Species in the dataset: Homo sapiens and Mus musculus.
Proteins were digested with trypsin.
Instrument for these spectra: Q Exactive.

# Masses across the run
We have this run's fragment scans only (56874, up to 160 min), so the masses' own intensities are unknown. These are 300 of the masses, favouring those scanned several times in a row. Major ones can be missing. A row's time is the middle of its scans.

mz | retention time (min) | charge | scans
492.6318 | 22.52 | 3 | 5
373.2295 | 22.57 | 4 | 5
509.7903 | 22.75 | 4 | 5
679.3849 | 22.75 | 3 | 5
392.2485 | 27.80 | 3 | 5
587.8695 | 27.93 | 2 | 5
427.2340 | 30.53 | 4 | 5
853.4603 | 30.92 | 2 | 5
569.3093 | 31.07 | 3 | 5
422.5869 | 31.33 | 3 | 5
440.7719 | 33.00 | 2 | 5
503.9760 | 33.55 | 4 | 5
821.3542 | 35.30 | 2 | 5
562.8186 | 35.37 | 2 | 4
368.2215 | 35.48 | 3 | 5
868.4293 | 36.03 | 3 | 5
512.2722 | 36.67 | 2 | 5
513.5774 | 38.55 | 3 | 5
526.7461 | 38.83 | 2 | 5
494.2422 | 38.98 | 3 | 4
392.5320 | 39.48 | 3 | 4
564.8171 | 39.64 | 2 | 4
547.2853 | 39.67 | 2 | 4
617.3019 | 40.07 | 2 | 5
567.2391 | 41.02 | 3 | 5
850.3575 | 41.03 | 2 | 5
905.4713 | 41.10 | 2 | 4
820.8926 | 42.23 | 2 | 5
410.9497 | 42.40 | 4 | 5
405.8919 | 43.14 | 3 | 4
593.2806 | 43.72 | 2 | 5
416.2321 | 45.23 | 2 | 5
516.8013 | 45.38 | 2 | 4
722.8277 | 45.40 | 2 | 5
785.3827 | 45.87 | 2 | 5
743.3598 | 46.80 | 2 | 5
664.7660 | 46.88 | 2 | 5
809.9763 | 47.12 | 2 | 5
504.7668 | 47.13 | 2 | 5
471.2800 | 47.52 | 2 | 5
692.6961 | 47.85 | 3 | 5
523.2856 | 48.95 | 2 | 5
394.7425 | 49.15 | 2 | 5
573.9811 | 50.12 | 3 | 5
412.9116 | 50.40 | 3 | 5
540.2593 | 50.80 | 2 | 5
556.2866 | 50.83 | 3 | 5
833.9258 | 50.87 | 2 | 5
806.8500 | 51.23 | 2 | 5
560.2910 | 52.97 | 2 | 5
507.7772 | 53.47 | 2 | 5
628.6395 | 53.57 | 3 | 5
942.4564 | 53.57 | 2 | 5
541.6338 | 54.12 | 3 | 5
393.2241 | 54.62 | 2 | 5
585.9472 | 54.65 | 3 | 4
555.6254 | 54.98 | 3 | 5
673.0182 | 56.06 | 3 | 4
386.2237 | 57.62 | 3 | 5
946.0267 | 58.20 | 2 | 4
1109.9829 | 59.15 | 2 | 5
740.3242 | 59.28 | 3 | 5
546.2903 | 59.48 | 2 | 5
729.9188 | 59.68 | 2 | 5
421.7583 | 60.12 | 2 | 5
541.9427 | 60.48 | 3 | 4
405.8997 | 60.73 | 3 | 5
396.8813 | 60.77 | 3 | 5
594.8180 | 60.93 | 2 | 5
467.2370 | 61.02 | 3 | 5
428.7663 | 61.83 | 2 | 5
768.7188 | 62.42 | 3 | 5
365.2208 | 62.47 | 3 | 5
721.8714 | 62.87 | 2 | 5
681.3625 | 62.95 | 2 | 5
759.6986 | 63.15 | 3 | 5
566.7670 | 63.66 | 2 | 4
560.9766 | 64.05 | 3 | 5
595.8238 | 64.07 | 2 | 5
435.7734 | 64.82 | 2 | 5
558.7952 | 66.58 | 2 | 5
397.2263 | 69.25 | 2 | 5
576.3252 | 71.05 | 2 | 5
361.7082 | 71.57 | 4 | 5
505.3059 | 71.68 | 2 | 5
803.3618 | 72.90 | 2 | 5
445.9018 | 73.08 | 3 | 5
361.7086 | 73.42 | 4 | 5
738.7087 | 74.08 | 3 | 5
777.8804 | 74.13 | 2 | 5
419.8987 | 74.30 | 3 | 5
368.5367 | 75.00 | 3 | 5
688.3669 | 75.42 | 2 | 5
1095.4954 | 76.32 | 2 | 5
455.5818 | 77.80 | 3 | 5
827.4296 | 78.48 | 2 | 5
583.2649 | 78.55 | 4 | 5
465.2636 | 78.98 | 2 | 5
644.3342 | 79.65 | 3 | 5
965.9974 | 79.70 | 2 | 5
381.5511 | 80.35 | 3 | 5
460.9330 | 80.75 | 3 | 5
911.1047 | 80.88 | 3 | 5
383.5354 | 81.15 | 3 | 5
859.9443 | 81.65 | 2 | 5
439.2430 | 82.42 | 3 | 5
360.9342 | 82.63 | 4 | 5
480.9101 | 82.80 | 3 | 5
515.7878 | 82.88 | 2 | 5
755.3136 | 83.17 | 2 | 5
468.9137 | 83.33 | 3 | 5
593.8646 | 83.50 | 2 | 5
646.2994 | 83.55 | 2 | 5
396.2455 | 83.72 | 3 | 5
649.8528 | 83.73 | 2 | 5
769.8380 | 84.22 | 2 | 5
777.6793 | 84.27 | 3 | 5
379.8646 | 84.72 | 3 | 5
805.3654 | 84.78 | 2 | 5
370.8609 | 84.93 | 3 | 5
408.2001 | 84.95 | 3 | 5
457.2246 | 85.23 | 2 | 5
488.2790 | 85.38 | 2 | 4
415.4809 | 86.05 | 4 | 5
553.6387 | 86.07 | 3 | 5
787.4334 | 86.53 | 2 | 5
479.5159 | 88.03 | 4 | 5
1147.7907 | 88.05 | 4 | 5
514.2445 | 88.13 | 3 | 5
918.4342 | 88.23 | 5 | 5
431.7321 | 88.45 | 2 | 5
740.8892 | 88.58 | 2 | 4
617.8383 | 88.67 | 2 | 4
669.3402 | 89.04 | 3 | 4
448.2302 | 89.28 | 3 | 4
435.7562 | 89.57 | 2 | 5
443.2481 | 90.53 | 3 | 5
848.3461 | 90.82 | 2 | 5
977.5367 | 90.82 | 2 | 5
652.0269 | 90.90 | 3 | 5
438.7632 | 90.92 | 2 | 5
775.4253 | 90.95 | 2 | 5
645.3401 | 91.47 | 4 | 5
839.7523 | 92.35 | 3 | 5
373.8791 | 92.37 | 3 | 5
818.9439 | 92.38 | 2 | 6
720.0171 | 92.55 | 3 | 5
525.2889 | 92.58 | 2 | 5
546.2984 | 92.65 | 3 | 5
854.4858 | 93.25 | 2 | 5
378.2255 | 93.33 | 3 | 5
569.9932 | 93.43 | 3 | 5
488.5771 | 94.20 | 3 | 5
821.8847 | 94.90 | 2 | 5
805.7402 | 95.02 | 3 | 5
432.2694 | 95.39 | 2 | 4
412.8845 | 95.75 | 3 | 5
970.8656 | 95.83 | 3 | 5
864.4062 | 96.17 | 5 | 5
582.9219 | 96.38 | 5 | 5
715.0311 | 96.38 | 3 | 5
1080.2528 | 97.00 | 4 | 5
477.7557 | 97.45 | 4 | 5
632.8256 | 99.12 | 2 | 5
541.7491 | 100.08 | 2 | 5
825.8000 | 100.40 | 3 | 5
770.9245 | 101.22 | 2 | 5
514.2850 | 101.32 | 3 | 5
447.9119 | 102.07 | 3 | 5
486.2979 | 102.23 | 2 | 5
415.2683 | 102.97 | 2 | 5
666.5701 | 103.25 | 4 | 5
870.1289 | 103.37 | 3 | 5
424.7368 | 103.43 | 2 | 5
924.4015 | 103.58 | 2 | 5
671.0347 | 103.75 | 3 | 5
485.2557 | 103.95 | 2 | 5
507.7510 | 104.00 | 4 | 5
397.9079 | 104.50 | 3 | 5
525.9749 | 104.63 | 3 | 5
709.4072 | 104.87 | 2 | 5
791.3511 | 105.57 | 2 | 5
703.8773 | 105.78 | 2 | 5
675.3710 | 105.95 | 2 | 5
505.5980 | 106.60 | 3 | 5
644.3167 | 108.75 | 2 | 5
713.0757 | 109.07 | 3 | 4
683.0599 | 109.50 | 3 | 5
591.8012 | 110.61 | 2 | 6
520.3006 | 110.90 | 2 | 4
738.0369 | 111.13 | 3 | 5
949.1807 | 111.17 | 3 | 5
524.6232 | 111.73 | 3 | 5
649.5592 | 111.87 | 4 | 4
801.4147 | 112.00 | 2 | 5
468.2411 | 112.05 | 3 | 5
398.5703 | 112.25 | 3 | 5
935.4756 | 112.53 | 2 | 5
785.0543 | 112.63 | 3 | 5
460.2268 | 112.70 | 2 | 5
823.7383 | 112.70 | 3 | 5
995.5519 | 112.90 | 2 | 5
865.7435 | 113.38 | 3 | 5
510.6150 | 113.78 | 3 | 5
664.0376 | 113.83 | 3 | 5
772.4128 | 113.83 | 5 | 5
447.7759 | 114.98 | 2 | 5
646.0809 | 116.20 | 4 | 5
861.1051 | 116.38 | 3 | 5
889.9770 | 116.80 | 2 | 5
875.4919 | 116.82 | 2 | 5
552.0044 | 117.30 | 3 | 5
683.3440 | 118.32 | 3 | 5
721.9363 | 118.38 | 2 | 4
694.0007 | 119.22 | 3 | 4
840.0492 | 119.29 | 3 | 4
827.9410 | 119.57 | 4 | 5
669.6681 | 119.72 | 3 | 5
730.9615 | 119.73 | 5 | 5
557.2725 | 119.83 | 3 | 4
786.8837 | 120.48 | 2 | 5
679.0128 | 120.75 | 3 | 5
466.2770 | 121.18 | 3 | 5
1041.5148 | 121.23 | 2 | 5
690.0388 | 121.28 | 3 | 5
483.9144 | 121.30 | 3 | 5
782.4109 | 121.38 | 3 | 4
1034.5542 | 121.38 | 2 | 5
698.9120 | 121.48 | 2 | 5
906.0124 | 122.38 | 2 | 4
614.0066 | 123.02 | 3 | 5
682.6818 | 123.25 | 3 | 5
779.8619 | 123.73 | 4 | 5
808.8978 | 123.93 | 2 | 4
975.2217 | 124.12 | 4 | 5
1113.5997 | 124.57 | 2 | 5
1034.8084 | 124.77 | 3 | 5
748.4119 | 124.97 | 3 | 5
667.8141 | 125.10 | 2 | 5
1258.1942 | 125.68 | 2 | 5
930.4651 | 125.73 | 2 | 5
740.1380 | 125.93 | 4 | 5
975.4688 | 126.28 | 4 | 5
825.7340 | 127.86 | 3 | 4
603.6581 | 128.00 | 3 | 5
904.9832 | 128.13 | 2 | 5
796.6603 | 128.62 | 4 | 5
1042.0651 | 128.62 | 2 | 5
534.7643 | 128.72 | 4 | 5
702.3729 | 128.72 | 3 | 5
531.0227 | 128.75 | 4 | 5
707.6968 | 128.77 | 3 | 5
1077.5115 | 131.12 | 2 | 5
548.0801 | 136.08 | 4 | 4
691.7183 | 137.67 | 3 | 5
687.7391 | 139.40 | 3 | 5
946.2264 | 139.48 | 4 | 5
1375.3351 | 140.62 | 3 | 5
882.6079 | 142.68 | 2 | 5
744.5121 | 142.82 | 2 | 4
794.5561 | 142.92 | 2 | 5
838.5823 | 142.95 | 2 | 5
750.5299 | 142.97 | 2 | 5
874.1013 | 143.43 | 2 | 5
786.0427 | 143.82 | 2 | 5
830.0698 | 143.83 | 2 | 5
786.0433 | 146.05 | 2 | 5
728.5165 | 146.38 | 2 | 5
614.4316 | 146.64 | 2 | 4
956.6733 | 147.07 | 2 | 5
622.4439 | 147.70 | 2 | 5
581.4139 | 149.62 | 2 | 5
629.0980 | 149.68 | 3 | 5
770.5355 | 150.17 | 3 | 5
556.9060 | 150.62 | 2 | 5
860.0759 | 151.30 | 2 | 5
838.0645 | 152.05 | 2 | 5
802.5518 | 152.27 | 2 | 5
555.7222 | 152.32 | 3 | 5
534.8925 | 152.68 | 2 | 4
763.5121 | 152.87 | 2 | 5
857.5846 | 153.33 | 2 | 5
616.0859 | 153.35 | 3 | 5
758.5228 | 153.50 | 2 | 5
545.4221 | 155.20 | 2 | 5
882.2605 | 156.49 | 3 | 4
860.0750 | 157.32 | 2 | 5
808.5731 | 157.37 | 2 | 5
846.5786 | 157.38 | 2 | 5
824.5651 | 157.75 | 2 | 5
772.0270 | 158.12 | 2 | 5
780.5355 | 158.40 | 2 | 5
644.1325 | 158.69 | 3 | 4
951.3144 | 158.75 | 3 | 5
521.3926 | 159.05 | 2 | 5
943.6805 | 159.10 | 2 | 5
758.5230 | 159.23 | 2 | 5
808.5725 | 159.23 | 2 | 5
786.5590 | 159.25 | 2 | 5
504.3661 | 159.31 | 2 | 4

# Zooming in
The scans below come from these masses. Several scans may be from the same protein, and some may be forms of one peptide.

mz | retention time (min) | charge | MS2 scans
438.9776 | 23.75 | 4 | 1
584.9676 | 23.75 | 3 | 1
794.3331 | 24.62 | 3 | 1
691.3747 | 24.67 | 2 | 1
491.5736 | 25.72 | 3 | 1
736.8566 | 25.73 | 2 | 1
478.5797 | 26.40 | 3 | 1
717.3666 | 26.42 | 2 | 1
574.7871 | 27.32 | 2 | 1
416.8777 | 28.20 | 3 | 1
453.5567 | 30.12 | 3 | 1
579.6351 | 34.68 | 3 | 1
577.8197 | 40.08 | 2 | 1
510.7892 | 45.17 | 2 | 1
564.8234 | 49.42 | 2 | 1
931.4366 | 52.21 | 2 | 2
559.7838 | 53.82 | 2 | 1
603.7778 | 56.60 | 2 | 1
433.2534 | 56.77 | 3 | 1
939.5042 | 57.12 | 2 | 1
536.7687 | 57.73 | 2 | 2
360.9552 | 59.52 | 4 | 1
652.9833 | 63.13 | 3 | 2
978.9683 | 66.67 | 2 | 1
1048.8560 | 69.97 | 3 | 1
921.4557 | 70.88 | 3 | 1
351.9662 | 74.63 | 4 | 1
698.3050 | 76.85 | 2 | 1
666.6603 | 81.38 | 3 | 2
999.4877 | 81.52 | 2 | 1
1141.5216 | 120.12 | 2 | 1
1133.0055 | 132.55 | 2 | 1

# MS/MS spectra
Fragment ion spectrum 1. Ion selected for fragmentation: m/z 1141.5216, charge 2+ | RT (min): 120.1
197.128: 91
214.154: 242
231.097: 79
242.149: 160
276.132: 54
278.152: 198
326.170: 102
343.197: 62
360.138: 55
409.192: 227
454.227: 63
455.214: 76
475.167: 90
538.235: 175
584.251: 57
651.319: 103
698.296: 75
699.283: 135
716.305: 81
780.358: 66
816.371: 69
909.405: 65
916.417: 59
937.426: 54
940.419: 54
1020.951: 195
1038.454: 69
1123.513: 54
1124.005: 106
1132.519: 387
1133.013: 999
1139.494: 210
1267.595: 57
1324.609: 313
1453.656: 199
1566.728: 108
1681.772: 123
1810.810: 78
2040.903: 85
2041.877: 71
Rank 1: QITEEDLEGKTEEEIEMMK (prob. 0.99)
Peak identities: 1133.013 parent-NH3++ | 1132.519 parent-H2O++ | 1324.609 y_11+ | 214.154 a_2+ | 409.192 y_3+ | 1139.494 y_9+ | 1453.656 y_12+ | 278.152 y_2+ | 1020.951 y_17++ | 538.235 y_4+ | 242.149 b_2+ | 699.283 b_6-NH3+ | 1681.772 y_14+ | 1566.728 y_13+ | 651.319 y_5+ | 326.170 b_3-NH3+ | 475.167 internal TEED | 2040.903 y_17+ | 716.305 b_6+ | 231.097 internal TE | 1810.810 y_15+ | 455.214 b_4-NH3+ | 698.296 b_6-H2O+ | 816.371 b_14++ | 1038.454 y_8+ | 780.358 y_6+ | 909.405 y_7+ | 454.227 b_4-H2O+ | 343.197 b_3+ | 1267.595 y_10+ | 584.251 b_5-NH3+ | 360.138 internal TEE | 940.419 b_8-H2O+ | 937.426 b_16++

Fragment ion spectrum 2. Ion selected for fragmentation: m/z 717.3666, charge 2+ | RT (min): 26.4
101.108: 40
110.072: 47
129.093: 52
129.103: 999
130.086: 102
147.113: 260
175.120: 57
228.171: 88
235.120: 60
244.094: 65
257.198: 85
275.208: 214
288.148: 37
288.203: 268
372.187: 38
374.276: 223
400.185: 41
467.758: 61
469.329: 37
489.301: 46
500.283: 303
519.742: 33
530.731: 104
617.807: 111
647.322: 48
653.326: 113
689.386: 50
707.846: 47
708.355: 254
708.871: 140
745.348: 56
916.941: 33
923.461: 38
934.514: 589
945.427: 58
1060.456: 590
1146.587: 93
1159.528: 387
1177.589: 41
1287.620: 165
Rank 1: LGSSERDAEDVKK (prob. 0.90)
Peak identities: 129.103 y_1-H2O+ | 1060.456 b_10+ | 1159.528 b_11+ | 147.113 y_1+ | 708.355 parent-H2O++ | 374.276 y_3+ | 275.208 y_2+ | 1287.620 b_12+ | 530.731 b_10++ | 130.086 y_1-NH3+ | 228.171 internal VK | 945.427 b_9+ | 745.348 b_7+ | 689.386 y_6+ | 489.301 y_4+ | 400.185 b_8-NH3++ | 101.108 K immonium
Likely interfering peptide: KKQDPPVTHDLR [z=2] - 175.120 y_1+ | 257.198 b_2+ | 288.203 y_2+ | 500.283 b_4+ | 934.514 y_8+ | 1146.587 b_10+ | 1177.589 y_10+

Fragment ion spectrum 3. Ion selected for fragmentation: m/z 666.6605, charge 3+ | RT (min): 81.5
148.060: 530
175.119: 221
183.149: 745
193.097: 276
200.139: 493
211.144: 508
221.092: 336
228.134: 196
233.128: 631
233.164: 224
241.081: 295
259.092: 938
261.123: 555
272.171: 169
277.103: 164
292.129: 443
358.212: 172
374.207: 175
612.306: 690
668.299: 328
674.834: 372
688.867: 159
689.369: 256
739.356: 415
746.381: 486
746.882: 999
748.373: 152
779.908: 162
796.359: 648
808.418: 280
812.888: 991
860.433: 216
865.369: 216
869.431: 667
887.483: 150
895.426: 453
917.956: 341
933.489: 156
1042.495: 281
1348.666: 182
Rank 1: YPLFEGQETGKKETIEE (prob. 0.99)
Peak identities: 812.888 y_14++ | 259.092 y_2-H2O+ | 183.149 internal PL-CO | 612.306 y_16+++ | 869.431 y_15++ | 233.128 a_2+ | 261.123 b_2+ | 148.060 y_1+ | 211.144 internal PL | 739.356 y_13++ | 674.834 y_12++ | 917.956 y_16++ | 860.433 y_15-H2O++ | 1348.666 y_12+ | 374.207 b_3+ | 358.212 internal PLF | 277.103 y_2+ | 933.489 y_8+ | 748.373 y_6+
Likely interfering peptide: GYAFVQYSNER [z=2] - 175.119 y_1+ | 221.092 b_2+ | 292.129 b_3+ | 668.299 y_5+ | 796.359 y_6+ | 895.426 y_7+ | 1042.495 y_8+

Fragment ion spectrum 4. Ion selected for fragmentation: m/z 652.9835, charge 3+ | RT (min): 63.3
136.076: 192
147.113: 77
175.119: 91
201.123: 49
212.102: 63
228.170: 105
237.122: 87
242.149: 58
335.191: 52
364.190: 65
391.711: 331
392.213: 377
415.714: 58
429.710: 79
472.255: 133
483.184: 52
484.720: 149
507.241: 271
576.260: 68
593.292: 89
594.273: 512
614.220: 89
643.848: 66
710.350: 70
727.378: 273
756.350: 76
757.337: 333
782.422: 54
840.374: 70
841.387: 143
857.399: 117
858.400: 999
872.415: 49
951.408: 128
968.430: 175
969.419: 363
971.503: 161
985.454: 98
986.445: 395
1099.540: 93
Rank 1: VKQGAENMIQTYSN[+0.9840]GSTK (prob. 0.99)
Peak identities: 594.273 y_6+ | 986.445 y_9+ | 392.213 y_4+ | 969.419 y_9-NH3+ | 757.337 y_7+ | 727.378 b_7+ | 507.241 y_5+ | 136.076 Y immonium | 968.430 y_9-H2O+ | 971.503 b_9+ | 484.720 y_9-H2O++ | 841.387 b_8-NH3+ | 228.170 b_2+ | 429.710 b_8++ | 147.113 y_1+ | 840.374 y_8-H2O+ | 710.350 b_7-NH3+ | 576.260 y_6-H2O+ | 364.190 b_7++ | 242.149 internal IQ | 335.191 y_3+

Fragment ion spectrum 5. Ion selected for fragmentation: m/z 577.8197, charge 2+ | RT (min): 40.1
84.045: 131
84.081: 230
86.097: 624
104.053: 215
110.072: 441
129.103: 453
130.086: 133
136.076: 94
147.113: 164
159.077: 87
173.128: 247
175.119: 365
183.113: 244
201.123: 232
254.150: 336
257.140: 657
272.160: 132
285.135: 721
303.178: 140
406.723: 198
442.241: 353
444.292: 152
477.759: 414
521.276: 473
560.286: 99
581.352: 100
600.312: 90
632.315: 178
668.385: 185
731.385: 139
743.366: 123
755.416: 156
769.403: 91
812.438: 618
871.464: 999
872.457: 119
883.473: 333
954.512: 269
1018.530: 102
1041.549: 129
Rank 1: LSAAGSSHGLVR (prob. 0.99)
Peak identities: 86.097 L/I immonium | 812.438 y_8+ | 521.276 y_11++ | 110.072 H immonium | 477.759 y_10++ | 175.119 y_1+ | 442.241 y_9++ | 254.150 b_3-H2O+ | 883.473 y_9+ | 954.512 y_10+ | 173.128 a_2+ | 183.113 b_2-H2O+ | 201.123 b_2+ | 406.723 y_8++ | 668.385 y_6+ | 755.416 y_7+ | 444.292 y_4+ | 272.160 b_3+ | 1041.549 y_11+ | 581.352 y_5+ | 159.077 internal SA

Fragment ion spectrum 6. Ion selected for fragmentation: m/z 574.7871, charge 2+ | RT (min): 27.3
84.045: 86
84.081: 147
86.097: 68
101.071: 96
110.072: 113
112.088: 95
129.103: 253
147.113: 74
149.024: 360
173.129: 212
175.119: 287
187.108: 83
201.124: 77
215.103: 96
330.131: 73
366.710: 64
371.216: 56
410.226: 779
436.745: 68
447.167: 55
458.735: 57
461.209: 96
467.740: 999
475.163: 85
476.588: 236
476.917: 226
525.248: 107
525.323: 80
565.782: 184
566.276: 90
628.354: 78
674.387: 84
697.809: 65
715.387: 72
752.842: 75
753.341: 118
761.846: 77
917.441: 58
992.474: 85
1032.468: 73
Rank 1: VDDSSGSIGRR (prob. 0.99)
Peak identities: 467.740 y_9++ | 410.226 y_8++ | 175.119 y_1+ | 173.129 internal SI-CO | 565.782 parent-H2O++ | 525.248 y_10++ | 215.103 b_2+ | 112.088 R-NH3 immonium | 566.276 parent-NH3++ | 187.108 a_2+ | 628.354 y_6-NH3+ | 201.124 internal SI | 330.131 b_3+ | 1032.468 y_10-NH3+ | 715.387 y_7-NH3+ | 86.097 L/I immonium | 366.710 y_7++ | 917.441 y_9-NH3+ | 458.735 y_9-H2O++ | 371.216 y_3-NH3+

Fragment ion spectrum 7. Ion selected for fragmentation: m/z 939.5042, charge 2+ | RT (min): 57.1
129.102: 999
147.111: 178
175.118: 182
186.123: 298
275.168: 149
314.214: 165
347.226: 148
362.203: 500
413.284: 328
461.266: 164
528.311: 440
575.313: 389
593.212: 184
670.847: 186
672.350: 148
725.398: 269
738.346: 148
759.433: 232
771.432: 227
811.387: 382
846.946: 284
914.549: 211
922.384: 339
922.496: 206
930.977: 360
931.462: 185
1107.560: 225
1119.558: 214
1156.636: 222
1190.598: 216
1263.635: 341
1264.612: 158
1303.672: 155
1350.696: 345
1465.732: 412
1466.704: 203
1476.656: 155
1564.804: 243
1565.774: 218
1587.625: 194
Rank 1: GKKVDGSVNAYAINVSQK (prob. 0.99)
Peak identities: 129.102 y_1-H2O+ | 362.203 y_3+ | 528.311 b_5+ | 1465.732 y_14+ | 575.313 y_5+ | 930.977 parent-NH3++ | 1350.696 y_13+ | 413.284 b_4+ | 186.123 b_2+ | 846.946 y_16++ | 1564.804 y_15+ | 759.433 y_7+ | 771.432 b_8+ | 1107.560 y_10+ | 1190.598 b_12+ | 1119.558 b_11+ | 922.496 y_8+ | 147.111 y_1+ | 314.214 b_3+ | 461.266 y_4+ | 275.168 y_2+

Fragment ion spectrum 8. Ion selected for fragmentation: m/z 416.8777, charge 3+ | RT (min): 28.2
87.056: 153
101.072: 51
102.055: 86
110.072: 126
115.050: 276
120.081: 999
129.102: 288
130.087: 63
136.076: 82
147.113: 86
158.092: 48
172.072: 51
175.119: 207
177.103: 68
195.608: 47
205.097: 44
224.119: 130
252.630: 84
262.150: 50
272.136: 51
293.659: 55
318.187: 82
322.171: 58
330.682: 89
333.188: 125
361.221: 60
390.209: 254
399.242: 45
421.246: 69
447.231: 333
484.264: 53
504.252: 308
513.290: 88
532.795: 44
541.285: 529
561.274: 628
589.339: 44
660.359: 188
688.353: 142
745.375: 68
Rank 1: VTKEETNGGWK (prob. 0.99)
Peak identities: 561.274 y_5+ | 447.231 y_4+ | 129.102 y_1-H2O+ | 390.209 y_3+ | 87.056 N immonium | 688.353 b_6+ | 224.119 y_4++ | 333.188 y_2+ | 102.055 E immonium | 147.113 y_1+ | 130.087 y_1-NH3+ | 195.608 y_3++

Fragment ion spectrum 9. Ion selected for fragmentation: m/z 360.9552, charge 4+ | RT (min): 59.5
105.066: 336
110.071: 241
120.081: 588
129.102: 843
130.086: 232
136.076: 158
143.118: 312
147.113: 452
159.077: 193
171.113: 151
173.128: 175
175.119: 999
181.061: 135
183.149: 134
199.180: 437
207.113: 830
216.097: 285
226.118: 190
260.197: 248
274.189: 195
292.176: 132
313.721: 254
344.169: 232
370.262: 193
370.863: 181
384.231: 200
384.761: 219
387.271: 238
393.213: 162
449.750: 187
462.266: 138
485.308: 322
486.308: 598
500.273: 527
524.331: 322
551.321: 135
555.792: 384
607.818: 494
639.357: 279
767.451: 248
Rank 1: LLSQTMKDHLVR (prob. 0.99)
Peak identities: 175.119 y_1+ | 500.273 y_8++ | 607.818 y_10++ | 199.180 a_2+ | 555.792 y_9-NH3++ | 524.331 y_4+ | 639.357 y_5+ | 767.451 y_6+ | 110.071 H immonium | 387.271 y_3+ | 384.231 y_6++ | 274.189 y_2+ | 449.750 y_7++ | 393.213 b_7-NH3++

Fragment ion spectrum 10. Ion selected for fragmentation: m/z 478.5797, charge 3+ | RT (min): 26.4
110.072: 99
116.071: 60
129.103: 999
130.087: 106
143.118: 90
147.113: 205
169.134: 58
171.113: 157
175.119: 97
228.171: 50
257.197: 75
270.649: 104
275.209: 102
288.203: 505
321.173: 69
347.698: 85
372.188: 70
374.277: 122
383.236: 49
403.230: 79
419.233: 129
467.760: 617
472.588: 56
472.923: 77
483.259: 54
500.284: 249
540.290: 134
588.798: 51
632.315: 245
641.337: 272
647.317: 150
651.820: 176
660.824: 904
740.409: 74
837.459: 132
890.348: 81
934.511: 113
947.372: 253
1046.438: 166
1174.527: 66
Same neutral mass as scan 2, at another charge and at about the same time. Recurring here: that scan's y_1+, y_2+ and y_3+.
Rank 1: LGSSERDAEDVKK (prob. 0.99)
Peak identities: 129.103 y_1-H2O+ | 660.824 y_12++ | 632.315 y_11++ | 147.113 y_1+ | 651.820 y_12-H2O++ | 171.113 b_2+ | 374.277 y_3+ | 130.087 y_1-NH3+ | 275.209 y_2+ | 143.118 a_2+ | 588.798 y_10++
Likely interfering peptide: KKQDPPVTHDLR [z=3] - 175.119 y_1+ | 257.197 b_2+ | 288.203 y_2+ | 403.230 y_3+ | 500.284 b_4+ | 540.290 y_4+ | 641.337 y_5+ | 740.409 y_6+ | 837.459 y_7+ | 934.511 y_8+

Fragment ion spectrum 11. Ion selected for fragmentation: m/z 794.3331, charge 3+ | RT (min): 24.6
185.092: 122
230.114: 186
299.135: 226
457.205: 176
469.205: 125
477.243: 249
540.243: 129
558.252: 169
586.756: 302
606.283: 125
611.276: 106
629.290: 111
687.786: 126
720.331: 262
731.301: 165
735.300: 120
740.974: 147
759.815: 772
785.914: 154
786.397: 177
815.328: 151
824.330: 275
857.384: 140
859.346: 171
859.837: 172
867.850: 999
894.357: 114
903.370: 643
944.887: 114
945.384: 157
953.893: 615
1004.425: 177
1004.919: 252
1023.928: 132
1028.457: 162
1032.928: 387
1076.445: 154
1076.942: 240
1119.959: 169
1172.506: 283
Rank 1: AASSGTTASEGSSDGSGNHNEGSTGR (prob. 0.99)
Peak identities: 867.850 y_18++ | 759.815 y_16++ | 903.370 y_19++ | 953.893 y_20++ | 1032.928 y_22++ | 586.756 y_12++ | 1172.506 y_12+ | 824.330 y_17++ | 720.331 y_7+ | 1004.919 y_21++ 13C | 477.243 y_5+ | 1076.942 y_23++ 13C | 299.135 b_4-H2O+ | 230.114 b_3+ | 1004.425 y_21++ | 457.205 b_6-H2O+ | 859.346 y_18-NH3++ | 1119.959 y_24++ | 731.301 y_15++ | 1028.457 y_10+ | 945.384 y_20-NH3++ | 1076.445 y_23++ | 815.328 y_17-H2O++ | 857.384 y_8+ | 1023.928 y_22-H2O++ | 687.786 y_14++ | 606.283 y_6+ | 894.357 y_19-H2O++ | 944.887 y_20-H2O++ | 629.290 b_8-H2O+

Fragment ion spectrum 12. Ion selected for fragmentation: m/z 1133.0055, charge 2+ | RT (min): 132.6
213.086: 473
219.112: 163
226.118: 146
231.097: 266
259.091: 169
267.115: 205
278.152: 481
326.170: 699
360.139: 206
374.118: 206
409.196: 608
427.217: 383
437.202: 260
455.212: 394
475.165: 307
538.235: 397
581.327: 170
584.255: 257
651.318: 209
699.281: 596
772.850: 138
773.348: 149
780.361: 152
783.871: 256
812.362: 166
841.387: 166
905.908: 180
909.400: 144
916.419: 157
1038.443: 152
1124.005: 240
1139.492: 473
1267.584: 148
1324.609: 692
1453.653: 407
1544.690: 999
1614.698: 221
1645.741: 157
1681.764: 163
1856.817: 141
Against scan 1, this peptide measures about 17.03 Da lighter. The peaks in common include that scan's y_6+, y_7+, y_8+, y_9+, y_10+, y_11+, y_12+ and y_14+. Moved by the same mass: that scan's b_3+ to 326.170, b_6+ to 699.281.
Rank 1: [-17.0265]-QITEEDLEGKTEEEIEMMK (prob. 0.90)
Peak identities: 326.170 b_3+ | 1324.609 y_11+ | 409.196 y_3+ | 699.281 b_6+ | 278.152 y_2+ | 213.086 internal TE-H2O | 1139.492 y_9+ | 1453.653 y_12+ | 538.235 y_4+ | 455.212 b_4+ | 427.217 a_4+ | 475.165 internal TEED | 231.097 internal TE | 437.202 b_4-H2O+ | 584.255 b_5+ | 783.871 y_13++ | 1124.005 parent-H2O++ | 1614.698 b_14+ | 651.318 y_5+ | 374.118 internal EED | 360.139 internal TEE | 905.908 y_15++ | 259.091 internal EE | 812.362 b_7+ | 841.387 y_14++ | 1681.764 y_14+ | 780.361 y_6+ | 1038.443 y_8+ | 1267.584 y_10+ | 909.400 y_7+ | 1856.817 b_16+

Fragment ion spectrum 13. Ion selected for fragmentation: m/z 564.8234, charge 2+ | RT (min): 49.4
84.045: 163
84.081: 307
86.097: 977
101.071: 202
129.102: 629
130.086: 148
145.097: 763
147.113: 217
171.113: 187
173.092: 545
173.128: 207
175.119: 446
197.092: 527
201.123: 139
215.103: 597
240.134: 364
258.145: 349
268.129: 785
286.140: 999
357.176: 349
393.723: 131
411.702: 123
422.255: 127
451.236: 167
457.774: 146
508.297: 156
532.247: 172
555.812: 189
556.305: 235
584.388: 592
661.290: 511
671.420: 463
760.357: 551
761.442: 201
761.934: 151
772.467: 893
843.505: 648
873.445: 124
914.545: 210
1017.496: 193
Rank 1: [+42.0106]-ATAATSPALKR (prob. 0.99)
Peak identities: 286.140 b_3+ | 86.097 L/I immonium | 772.467 y_7+ | 268.129 b_3-H2O+ | 145.097 internal TA-CO | 843.505 y_8+ | 215.103 b_2+ | 584.388 y_5+ | 173.092 internal TA | 197.092 b_2-H2O+ | 671.420 y_6+ | 175.119 y_1+ | 258.145 a_3+ | 357.176 b_4+ | 84.081 K-NH3 immonium | 556.305 parent-NH3++ | 914.545 y_9+ | 555.812 parent-H2O++ | 508.297 y_10++ | 457.774 y_9++ | 422.255 y_8++
Likely interfering peptide: LGSLVENNER [z=2] - 171.113 b_2+ | 532.247 y_4+ | 661.290 y_5+ | 760.357 y_6+ | 873.445 y_7+ | 1017.496 y_9+

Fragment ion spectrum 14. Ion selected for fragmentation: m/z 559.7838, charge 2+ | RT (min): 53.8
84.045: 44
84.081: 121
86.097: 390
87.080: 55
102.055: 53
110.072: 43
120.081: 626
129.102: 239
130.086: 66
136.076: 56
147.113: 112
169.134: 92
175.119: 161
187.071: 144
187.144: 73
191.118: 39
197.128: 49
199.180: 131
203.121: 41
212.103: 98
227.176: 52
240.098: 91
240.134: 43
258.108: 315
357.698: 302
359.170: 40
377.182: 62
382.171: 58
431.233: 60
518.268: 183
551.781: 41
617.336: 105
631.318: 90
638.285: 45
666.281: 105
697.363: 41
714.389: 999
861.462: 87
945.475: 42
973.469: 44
Rank 1: EGAFPVTQNR (prob. 0.99)
Peak identities: 714.389 y_6+ | 120.081 F immonium | 258.108 b_3+ | 357.698 y_6++ | 518.268 y_4+ | 175.119 y_1+ | 187.071 b_2+ | 617.336 y_5+ | 169.134 internal PV-CO | 240.098 b_3-H2O+ | 861.462 y_7+ | 431.233 y_7++ | 102.055 a_1+ | 197.128 internal PV | 84.045 E-H2O immonium | 697.363 y_6-NH3+

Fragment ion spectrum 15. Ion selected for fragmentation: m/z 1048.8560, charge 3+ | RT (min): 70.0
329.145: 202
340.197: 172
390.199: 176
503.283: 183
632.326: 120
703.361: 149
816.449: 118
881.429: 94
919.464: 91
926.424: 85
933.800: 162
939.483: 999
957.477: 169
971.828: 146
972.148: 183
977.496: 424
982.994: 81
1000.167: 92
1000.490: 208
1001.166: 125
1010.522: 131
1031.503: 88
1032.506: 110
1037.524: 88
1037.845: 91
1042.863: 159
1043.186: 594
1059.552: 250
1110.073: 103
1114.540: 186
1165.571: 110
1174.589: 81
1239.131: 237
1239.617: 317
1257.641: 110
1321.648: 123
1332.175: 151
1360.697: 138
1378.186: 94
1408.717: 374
Rank 1: DVNPGGKEETPGQRPAVTETHQLAELNEK (prob. 0.90)
Peak identities: 939.483 y_26+++ | 1043.186 parent-NH3+++ | 977.496 y_27+++ | 1408.717 y_26++ | 1059.552 y_19++ | 1239.131 y_22++ | 329.145 b_3+ | 503.283 y_4+ | 390.199 y_3+ | 340.197 internal PGGK | 1042.863 parent-H2O+++ | 703.361 y_6+ | 1010.522 y_28+++ | 1321.648 b_25++ | 632.326 y_5+ | 816.449 y_7+ | 1032.506 b_20++ | 1110.073 y_20++ | 1378.186 b_26++ | 926.424 b_9+ | 1174.589 y_21++

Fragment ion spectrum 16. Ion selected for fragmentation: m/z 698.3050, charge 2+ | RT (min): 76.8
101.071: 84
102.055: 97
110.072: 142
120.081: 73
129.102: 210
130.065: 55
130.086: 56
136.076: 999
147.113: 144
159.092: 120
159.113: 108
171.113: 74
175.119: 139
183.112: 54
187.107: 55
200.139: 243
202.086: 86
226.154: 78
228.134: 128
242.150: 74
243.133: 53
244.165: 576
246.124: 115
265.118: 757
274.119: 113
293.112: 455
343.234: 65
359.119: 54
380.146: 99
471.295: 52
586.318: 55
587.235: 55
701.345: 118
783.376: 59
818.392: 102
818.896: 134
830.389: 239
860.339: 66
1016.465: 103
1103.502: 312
Rank 1: YESWEDDQVPK (prob. 0.99)
Peak identities: 136.076 Y immonium | 265.118 a_2+ | 244.165 y_2+ | 293.112 b_2+ | 1103.502 y_9+ | 200.139 internal QV-CO | 830.389 y_7+ | 129.102 y_1-H2O+ | 147.113 y_1+ | 228.134 internal QV | 159.092 W immonium | 701.345 y_6+ | 246.124 internal SW-CO | 274.119 internal SW | 1016.465 y_8+ | 380.146 b_3+ | 102.055 E immonium | 101.071 Q immonium | 226.154 y_2-H2O+ | 343.234 y_3+ | 130.086 y_1-NH3+ | 586.318 y_5+ | 359.119 internal DDQ | 471.295 y_4+

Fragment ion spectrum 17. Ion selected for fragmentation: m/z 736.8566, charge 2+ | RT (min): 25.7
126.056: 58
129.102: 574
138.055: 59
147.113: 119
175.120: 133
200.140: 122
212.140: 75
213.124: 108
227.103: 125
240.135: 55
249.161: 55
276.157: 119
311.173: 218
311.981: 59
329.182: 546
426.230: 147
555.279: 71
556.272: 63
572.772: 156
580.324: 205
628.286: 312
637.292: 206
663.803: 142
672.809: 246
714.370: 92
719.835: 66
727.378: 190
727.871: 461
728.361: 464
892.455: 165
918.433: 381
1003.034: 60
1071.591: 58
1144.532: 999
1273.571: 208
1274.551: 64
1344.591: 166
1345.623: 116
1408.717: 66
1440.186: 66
Rank 1: KAEPEPMREEEK (prob. 0.99)
Peak identities: 1144.532 y_9+ | 129.102 y_1-H2O+ | 329.182 b_3+ | 918.433 y_7+ | 628.286 y_10-H2O++ | 672.809 y_11++ | 311.173 b_3-H2O+ | 1273.571 y_10+ | 637.292 y_10++ | 1344.591 y_11+ | 572.772 y_9++ | 426.230 b_4+ | 663.803 b_11++ | 227.103 internal EP | 200.140 b_2+ | 147.113 y_1+ | 276.157 y_2+ | 555.279 b_5+

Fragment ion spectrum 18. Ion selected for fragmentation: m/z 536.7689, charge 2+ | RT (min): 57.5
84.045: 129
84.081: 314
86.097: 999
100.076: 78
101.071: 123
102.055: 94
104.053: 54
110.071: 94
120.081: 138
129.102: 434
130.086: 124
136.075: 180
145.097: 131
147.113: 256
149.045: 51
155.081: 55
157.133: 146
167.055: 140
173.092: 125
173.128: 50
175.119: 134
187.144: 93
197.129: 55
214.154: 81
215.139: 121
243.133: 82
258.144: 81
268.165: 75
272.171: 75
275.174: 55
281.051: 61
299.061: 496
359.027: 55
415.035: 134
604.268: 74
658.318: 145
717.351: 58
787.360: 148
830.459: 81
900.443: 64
Rank 1: ATIEGYYQK (prob. 0.99)
Peak identities: 86.097 L/I immonium | 129.102 y_1-H2O+ | 84.081 K-NH3 immonium | 147.113 y_1+ | 136.075 Y immonium | 787.360 y_6+ | 658.318 y_5+ | 145.097 a_2+ | 84.045 E-H2O immonium | 173.092 b_2+ | 130.086 y_1-NH3+ | 101.071 Q immonium | 215.139 internal TI | 102.055 E immonium | 187.144 internal TI-CO | 243.133 internal IE | 258.144 y_2-NH3+ | 268.165 b_3-H2O+ | 900.443 y_7+ | 155.081 b_2-H2O+ | 197.129 internal TI-H2O | 275.174 y_2+

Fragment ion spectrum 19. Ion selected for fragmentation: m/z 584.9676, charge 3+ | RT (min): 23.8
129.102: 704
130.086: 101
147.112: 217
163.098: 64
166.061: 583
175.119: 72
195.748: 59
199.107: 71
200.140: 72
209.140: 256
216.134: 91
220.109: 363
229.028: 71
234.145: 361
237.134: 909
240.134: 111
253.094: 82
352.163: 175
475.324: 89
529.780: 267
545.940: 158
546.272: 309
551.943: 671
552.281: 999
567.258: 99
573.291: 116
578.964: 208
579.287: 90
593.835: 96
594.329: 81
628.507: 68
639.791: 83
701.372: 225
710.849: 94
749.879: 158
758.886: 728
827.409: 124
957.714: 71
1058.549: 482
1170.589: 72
Rank 1: VHDSQKPQDQDKLSK (prob. 0.99)
Peak identities: 552.281 y_14+++ 13C | 237.134 b_2+ | 758.886 y_13++ | 129.102 y_1-H2O+ | 551.943 y_14+++ | 1058.549 y_9+ | 234.145 y_2+ | 529.780 y_9++ | 209.140 a_2+ | 701.372 y_12++ | 147.112 y_1+ | 578.964 parent-H2O+++ | 352.163 b_3+ | 749.879 y_13-H2O++ | 827.409 y_14++ | 130.086 y_1-NH3+ | 567.258 b_5+ | 593.835 y_10++ | 216.134 y_2-H2O+ | 579.287 parent-NH3+++ | 475.324 y_4+ | 639.791 b_11++ | 253.094 internal HD

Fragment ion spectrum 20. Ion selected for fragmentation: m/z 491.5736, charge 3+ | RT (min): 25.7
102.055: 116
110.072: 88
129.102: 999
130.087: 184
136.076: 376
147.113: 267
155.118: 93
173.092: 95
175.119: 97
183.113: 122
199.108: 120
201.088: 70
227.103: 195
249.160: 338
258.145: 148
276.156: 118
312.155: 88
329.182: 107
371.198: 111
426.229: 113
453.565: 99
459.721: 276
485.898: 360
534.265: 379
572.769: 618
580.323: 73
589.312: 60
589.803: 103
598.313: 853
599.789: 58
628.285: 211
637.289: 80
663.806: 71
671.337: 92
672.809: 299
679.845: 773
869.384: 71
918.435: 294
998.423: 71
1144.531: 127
The same neutral mass as scan 17, in a different charge state and at about the same time. Recurring here: scan 17's b_11++, y_1+, y_2+, y_7+, y_9+, y_9++, y_10++ and y_11++.
Rank 1: KAEPEPMREEEK (prob. 0.99)
Peak identities: 129.102 y_1-H2O+ | 572.769 y_9++ | 485.898 parent-NH3+++ | 672.809 y_11++ | 918.435 y_7+ | 459.721 y_7++ | 147.113 y_1+ | 628.285 y_10-H2O++ | 130.087 y_1-NH3+ | 258.145 y_2-H2O+ | 1144.531 y_9+ | 183.113 b_2-NH3+ | 276.156 y_2+ | 102.055 E immonium | 329.182 b_3+ | 312.155 b_3-NH3+ | 637.289 y_10++ | 663.806 b_11++

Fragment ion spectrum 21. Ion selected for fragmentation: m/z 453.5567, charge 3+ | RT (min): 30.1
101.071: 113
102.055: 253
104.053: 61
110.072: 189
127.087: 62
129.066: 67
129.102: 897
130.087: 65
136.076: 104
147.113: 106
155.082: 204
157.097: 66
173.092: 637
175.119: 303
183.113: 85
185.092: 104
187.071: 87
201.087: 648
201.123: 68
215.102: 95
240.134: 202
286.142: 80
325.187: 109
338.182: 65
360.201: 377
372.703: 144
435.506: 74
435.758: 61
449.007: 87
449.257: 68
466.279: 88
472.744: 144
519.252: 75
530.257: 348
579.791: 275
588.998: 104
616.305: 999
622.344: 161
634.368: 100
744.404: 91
Rank 1: AEVDAEKPGATDR (prob. 0.99)
Peak identities: 616.305 y_6+ | 201.087 b_2+ | 173.092 a_2+ | 530.257 y_10++ | 175.119 y_1+ | 579.791 y_11++ | 102.055 E immonium | 155.082 internal PG | 372.703 y_7++ | 472.744 y_9++ | 101.071 internal GA-CO | 215.102 internal VD | 744.404 y_7+ | 187.071 internal DA | 286.142 internal VDA | 519.252 y_5+ | 129.066 internal GA | 127.087 internal PG-CO

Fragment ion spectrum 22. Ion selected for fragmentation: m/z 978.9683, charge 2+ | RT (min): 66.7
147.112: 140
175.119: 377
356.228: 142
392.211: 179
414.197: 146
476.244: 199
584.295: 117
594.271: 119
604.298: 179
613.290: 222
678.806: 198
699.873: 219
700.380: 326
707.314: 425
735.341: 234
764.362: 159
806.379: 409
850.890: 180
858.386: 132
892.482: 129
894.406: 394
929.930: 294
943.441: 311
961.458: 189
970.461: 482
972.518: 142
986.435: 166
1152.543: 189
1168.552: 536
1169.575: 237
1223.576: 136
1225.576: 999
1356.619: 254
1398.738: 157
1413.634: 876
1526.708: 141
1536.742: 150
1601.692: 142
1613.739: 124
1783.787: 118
The same neutral mass as scan 4, at another charge, but 3 min later. The peaks in common include that scan's y_1+, y_4+, y_6+ and y_9+.
Rank 1: VKQGAENMIQTYSN[+0.9840]GSTK (prob. 0.85)
Peak identities: 970.461 parent-NH3++ | 392.211 y_4+ | 986.435 y_9+ | 356.228 b_3+ | 1601.692 y_15+ | 147.112 y_1+ | 858.386 y_8+ | 594.271 y_6+

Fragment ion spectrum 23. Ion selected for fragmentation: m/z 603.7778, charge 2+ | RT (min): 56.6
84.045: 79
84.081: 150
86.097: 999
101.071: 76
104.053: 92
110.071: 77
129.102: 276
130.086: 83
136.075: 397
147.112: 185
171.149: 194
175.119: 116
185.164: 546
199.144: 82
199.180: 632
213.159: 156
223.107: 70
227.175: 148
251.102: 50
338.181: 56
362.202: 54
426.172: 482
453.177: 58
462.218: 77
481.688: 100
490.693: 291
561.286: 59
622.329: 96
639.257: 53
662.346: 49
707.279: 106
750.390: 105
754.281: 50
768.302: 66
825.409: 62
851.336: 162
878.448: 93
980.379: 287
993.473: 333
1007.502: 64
Rank 1: YSMYNSVSQK (prob. 0.90)
Peak identities: 136.075 Y immonium | 129.102 y_1-H2O+ | 147.112 y_1+ | 84.081 K-NH3 immonium | 104.053 M immonium | 130.086 y_1-NH3+ | 84.045 Q-NH3 immonium | 101.071 Q immonium | 223.107 a_2+ | 825.409 y_7+ | 362.202 y_3+ | 251.102 b_2+ | 662.346 y_6+

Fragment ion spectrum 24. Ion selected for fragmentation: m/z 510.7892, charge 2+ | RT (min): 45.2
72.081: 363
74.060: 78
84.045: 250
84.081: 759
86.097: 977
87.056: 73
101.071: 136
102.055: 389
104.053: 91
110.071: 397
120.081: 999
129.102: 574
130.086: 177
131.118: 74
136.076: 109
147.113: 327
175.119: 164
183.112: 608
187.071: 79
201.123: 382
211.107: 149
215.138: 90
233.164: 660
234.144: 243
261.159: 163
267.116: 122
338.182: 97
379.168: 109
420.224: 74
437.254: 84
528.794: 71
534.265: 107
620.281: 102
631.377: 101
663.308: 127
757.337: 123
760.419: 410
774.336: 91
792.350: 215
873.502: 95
Rank 1: FLEENKIK (prob. 0.99)
Peak identities: 120.081 F immonium | 86.097 L/I immonium | 84.081 K-NH3 immonium | 233.164 a_2+ | 129.102 y_1-H2O+ | 760.419 y_6+ | 102.055 E immonium | 147.113 y_1+ | 84.045 E-H2O immonium | 130.086 y_1-NH3+ | 261.159 b_2+ | 631.377 y_5+ | 873.502 y_7+ | 437.254 y_7++ | 87.056 N immonium
Likely interfering peptide: EVEENWSK [z=2] - 234.144 y_2+ | 420.224 y_3+ | 534.265 y_4+ | 663.308 y_5+ | 792.350 y_6+

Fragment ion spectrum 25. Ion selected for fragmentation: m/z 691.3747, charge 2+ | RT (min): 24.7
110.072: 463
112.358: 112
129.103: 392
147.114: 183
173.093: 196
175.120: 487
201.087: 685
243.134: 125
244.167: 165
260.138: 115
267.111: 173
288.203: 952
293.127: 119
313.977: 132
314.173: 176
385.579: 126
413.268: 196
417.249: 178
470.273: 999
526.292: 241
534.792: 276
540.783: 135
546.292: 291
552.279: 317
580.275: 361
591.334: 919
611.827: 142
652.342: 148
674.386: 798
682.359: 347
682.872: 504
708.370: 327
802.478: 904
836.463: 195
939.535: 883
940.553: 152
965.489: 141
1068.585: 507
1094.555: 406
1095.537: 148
Rank 1: AEIEHKKEELR (prob. 0.99)
Peak identities: 470.273 y_7++ | 288.203 y_2+ | 591.334 y_9++ | 802.478 y_6+ | 939.535 y_7+ | 674.386 y_5+ | 201.087 b_2+ | 1068.585 y_8+ | 682.872 parent-NH3++ | 175.120 y_1+ | 110.072 H immonium | 1094.555 b_9+ | 580.275 b_5+ | 682.359 parent-H2O++ | 708.370 b_6+ | 552.279 a_5+ | 546.292 y_4+ | 534.792 y_8++ | 173.093 a_2+ | 836.463 b_7+ | 417.249 y_3+ | 314.173 b_3+ | 267.111 internal EH | 965.489 b_8+ | 243.134 internal EI

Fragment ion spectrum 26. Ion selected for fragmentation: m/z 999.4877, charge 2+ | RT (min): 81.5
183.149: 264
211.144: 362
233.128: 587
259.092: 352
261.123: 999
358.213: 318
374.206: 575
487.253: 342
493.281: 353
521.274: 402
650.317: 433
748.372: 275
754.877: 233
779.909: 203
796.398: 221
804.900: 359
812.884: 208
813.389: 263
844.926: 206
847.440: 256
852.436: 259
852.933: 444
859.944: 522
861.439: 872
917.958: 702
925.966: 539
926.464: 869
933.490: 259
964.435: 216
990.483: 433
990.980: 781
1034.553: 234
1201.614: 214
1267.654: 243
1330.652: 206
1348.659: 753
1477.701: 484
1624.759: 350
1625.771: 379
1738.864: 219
The same neutral mass as scan 3, at another charge and at about the same time. Shared peaks include that scan's b_2+, b_3+, y_6+, y_8+, y_12+, y_14++ and y_16++.
Rank 1: YPLFEGQETGKKETIEE (prob. 0.99)
Peak identities: 261.123 b_2+ | 861.439 b_15++ | 926.464 b_16++ 13C | 990.980 parent-NH3++ | 1348.659 y_12+ | 917.958 y_16++ | 233.128 a_2+ | 374.206 b_3+ | 925.966 b_16++ | 1477.701 y_13+ | 852.933 b_15-NH3++ | 650.317 b_5+ | 990.483 parent-H2O++ | 521.274 b_4+ | 1625.771 y_14+ 13C | 211.144 internal PL | 804.900 b_14++ | 493.281 a_4+ | 259.092 y_2-H2O+ | 1624.759 y_14+ | 487.253 internal PLFE | 358.213 internal PLF | 748.372 y_6+ | 183.149 internal PL-CO | 813.389 y_14++ 13C | 933.490 y_8+ | 852.436 b_15-H2O++ | 964.435 b_8+ | 812.884 y_14++ | 1330.652 y_12-H2O+

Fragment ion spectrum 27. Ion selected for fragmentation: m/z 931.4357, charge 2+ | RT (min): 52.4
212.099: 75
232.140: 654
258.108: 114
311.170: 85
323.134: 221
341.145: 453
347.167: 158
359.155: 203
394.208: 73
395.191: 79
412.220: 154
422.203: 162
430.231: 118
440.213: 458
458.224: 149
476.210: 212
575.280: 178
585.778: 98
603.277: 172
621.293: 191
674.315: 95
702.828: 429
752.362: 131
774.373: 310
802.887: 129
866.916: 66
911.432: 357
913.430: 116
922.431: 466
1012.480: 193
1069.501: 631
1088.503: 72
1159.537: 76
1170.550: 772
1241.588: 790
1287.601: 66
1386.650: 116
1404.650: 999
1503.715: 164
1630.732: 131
Rank 1: EGATVYATGTHAQVEDGR (prob. 0.99)
Peak identities: 1404.650 y_13+ | 1241.588 y_12+ | 1170.550 y_11+ | 232.140 y_2+ | 1069.501 y_10+ | 922.431 parent-H2O++ | 440.213 b_5-H2O+ | 341.145 b_4-H2O+ | 702.828 y_13++ | 911.432 y_8+ | 774.373 y_7+ | 476.210 y_4+ | 359.155 b_4+ | 1012.480 y_9+ | 621.293 b_6+ | 575.280 y_5+ | 603.277 b_6-H2O+ | 1503.715 y_14+ | 347.167 y_3+ | 458.224 b_5+ | 752.362 y_14++ | 1630.732 b_16+ | 802.887 y_15++ | 430.231 a_5+ | 258.108 b_3+ | 585.778 y_11++ | 674.315 b_7-H2O+ | 1159.537 b_12+ | 1088.503 b_11+ | 1287.601 b_13+ | 866.916 y_17++

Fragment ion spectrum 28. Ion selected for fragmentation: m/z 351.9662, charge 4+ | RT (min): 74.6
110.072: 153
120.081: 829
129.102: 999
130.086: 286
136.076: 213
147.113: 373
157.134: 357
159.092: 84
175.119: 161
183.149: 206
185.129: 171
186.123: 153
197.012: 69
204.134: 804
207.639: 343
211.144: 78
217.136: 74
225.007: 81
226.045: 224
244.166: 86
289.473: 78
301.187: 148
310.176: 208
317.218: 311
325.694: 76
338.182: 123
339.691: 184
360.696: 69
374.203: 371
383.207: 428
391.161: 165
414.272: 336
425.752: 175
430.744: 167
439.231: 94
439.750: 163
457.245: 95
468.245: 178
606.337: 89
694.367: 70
Rank 1: ALKPMHSLIPLGK (prob. 0.99)
Peak identities: 129.102 y_1-H2O+ | 204.134 y_2+ | 383.207 b_7++ | 147.113 y_1+ | 374.203 b_7-H2O++ | 157.134 a_2+ | 207.639 y_4++ | 414.272 y_4+ | 317.218 y_3+ | 130.086 y_1-NH3+ | 183.149 internal IP-CO | 339.691 b_6++ | 185.129 b_2+ | 430.744 b_8-H2O++ | 439.750 b_8++ | 110.072 H immonium | 186.123 y_2-H2O+ | 338.182 internal HSL | 211.144 internal IP

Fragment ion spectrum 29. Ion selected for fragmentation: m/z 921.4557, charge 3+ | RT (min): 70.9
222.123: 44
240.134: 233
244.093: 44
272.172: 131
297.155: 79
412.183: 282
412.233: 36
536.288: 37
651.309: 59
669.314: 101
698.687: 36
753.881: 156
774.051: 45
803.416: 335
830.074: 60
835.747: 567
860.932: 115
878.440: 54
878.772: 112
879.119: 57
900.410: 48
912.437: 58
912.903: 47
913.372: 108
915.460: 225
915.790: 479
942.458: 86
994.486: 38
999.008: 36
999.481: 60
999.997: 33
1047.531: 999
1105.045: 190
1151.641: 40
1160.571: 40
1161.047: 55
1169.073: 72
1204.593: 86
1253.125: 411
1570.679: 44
Rank 1: EKPAQDPLYDVPNASGGQAGGPQRPGR (prob. 0.90)
Peak identities: 1047.531 y_21++ | 835.747 y_25+++ | 915.790 parent-NH3+++ | 1253.125 y_25++ | 803.416 y_17++ | 412.183 internal PAQD | 240.134 b_2-H2O+ | 915.460 parent-H2O+++ | 1105.045 y_22++ | 753.881 y_16++ | 860.932 y_18++ | 1204.593 y_24++ | 942.458 y_19++ | 297.155 internal PAQ | 1169.073 y_23++ | 651.309 b_6-H2O+ | 244.093 internal QD | 1160.571 y_23-NH3++ | 536.288 b_5-H2O+ | 999.008 y_20++

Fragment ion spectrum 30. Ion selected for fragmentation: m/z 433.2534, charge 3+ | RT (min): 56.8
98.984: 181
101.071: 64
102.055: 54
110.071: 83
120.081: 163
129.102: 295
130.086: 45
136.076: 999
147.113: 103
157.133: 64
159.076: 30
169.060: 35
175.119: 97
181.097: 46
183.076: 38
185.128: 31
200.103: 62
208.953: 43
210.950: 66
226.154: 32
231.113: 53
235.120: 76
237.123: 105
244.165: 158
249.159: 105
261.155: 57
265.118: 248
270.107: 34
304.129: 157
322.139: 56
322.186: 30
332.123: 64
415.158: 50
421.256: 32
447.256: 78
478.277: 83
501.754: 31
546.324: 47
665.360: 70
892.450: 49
Rank 1: LKPGDQLVSVNK (prob. 0.90)
Peak identities: 129.102 y_1-H2O+ | 147.113 y_1+ | 447.256 y_4+ | 101.071 Q immonium | 261.155 y_2+ | 546.324 y_5+ | 130.086 y_1-NH3+

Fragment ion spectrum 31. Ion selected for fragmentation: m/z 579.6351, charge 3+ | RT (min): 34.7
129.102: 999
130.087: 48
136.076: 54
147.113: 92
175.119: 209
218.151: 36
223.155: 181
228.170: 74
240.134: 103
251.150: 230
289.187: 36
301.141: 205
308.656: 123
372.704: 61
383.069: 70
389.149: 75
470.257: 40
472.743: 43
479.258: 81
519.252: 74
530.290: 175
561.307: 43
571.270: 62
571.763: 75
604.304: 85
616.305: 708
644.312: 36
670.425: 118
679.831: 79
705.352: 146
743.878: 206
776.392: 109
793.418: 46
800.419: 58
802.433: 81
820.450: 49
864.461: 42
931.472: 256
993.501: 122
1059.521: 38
Relative to scan 21, this peptide measures about 378.24 Da heavier. Recurring here: scan 21's y_1+, y_5+, y_6+, y_7++ and y_9++.
Rank 1: HLKAEVDAEKPGATDR (prob. 0.99)
Peak identities: 616.305 y_6+ | 251.150 b_2+ | 175.119 y_1+ | 743.878 y_14++ | 223.155 a_2+ | 308.656 y_6++ | 993.501 b_9+ | 776.392 b_7-NH3+ | 679.831 y_13++ | 519.252 y_5+ | 372.704 y_7++ | 800.419 y_15++ | 793.418 b_7+ | 561.307 b_10++ | 472.743 y_9++ | 864.461 b_8+ | 644.312 y_12++

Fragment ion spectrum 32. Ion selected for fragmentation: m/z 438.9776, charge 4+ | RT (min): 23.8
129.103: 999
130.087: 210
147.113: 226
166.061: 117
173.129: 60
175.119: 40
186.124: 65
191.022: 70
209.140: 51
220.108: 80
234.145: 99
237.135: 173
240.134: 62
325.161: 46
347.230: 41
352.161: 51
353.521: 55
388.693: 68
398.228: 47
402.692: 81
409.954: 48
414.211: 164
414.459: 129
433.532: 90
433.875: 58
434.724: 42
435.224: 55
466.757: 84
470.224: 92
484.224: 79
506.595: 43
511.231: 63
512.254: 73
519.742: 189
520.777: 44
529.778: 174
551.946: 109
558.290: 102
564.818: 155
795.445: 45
The same neutral mass as scan 19, at another charge and at about the same time. The peaks in common include that scan's b_2+, b_3+, y_1+, y_2+, y_9++ and y_14+++.
Rank 1: VHDSQKPQDQDKLSK (prob. 0.99)
Peak identities: 129.103 y_1-H2O+ | 147.113 y_1+ | 130.087 y_1-NH3+ | 529.778 y_9++ | 237.135 b_2+ | 414.211 y_14++++ | 414.459 y_14++++ 13C | 551.946 y_14+++ | 234.145 y_2+ | 353.521 y_9+++ | 352.161 b_3+ | 209.140 a_2+ | 520.777 y_9-H2O++ | 434.724 parent-NH3++++ | 347.230 y_3+

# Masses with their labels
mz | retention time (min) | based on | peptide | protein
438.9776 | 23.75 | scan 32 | VHDSQKPQDQDKLSK | CMTR1
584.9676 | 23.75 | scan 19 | VHDSQKPQDQDKLSK | CMTR1
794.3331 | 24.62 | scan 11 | AASSGTTASEGSSDGSGNHNEGSTGR | TNRC6C
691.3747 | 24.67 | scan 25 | AEIEHKKEELR | COG1
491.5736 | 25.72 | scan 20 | KAEPEPMREEEK | SUGP2
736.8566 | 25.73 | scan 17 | KAEPEPMREEEK | SUGP2
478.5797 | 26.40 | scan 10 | LGSSERDAEDVKK | PKN1
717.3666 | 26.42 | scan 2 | LGSSERDAEDVKK | PKN1
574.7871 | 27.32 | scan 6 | VDDSSGSIGRR | GARS1
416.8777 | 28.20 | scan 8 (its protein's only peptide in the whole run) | VTKEETNGGWK | Tfpi (rests on one peptide)
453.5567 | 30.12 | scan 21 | AEVDAEKPGATDR | ARHGEF1
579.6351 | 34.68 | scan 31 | HLKAEVDAEKPGATDR | ARHGEF1
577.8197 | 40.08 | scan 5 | LSAAGSSHGLVR | TNRC6C
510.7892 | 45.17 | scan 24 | FLEENKIK | ARFIP2
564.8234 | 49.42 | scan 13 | [+42.0106]-ATAATSPALKR | COG1
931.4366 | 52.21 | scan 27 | EGATVYATGTHAQVEDGR | PYCR1
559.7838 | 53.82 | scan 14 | EGAFPVTQNR | COG1
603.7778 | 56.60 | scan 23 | YSMYNSVSQK | CMTR1
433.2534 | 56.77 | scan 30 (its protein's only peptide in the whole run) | LKPGDQLVSVNK | STXBP4 (rests on one peptide)
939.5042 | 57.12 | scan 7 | GKKVDGSVNAYAINVSQK | SNRNP27
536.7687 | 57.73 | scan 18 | ATIEGYYQK | PGM3
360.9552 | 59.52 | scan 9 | LLSQTMKDHLVR | LRBA
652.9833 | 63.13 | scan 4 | VKQGAENMIQTYSN[+0.9840]GSTK | PKN1
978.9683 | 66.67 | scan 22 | VKQGAENMIQTYSN[+0.9840]GSTK | PKN1
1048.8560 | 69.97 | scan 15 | DVNPGGKEETPGQRPAVTETHQLAELNEK | SRRM2
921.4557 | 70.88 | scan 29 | EKPAQDPLYDVPNASGGQAGGPQRPGR | RIN1
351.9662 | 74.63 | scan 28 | ALKPMHSLIPLGK | LRBA
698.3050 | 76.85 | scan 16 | YESWEDDQVPK | LRBA
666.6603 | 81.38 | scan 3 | YPLFEGQETGKKETIEE | GARS1
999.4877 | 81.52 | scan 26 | YPLFEGQETGKKETIEE | GARS1
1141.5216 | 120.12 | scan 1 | QITEEDLEGKTEEEIEMMK | SNRNP27
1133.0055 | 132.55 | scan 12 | [-17.0265]-QITEEDLEGKTEEEIEMMK | SNRNP27

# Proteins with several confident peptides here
- Scans 1, 7 and 12: 2 peptides of U4/U6.U5 small nuclear ribonucleoprotein 27 kDa protein (SNRNP27, Q8WVK2). These scans cover residues 87-105 and 117-134 of its 155 residues.
- Scans 2, 4, 10 and 22: 2 peptides of Serine/threonine-protein kinase N1 (PKN1, Q16512). These scans cover residues 141-158 and 858-870 of its 942 residues.
- Scans 3, 6 and 26: 2 peptides of Glycine--tRNA ligase (GARS1, P41250). These scans cover residues 647-657 and 723-739 of its 739 residues.
- Scans 5 and 11: 2 peptides of Trinucleotide repeat-containing gene 6C protein (TNRC6C, Q9HCJ0). These scans cover residues 598-623 and 1862-1873 of its 1936 residues.
- Scans 9, 16 and 28: 3 peptides of Lipopolysaccharide-responsive and beige-like anchor protein (LRBA, P50851). These scans cover residues 1471-1483, 1883-1894 and 2288-2298 of its 2863 residues.
- Scans 13, 14 and 25: 3 peptides of Conserved oligomeric Golgi complex subunit 1 (COG1, Q8WTW3). These scans cover residues 2-12, 39-49 and 796-805 of its 980 residues.
- Scans 19, 23 and 32: 2 peptides of Cap-specific mRNA (nucleoside-2'-O-)-methyltransferase 1 (CMTR1, Q8N1G2). These scans cover residues 84-93 and 809-823 of its 835 residues.
- Scans 21 and 31: 2 peptides of Rho guanine nucleotide exchange factor 1 (ARHGEF1, Q92888). These scans cover residues 286-301 of its 912 residues.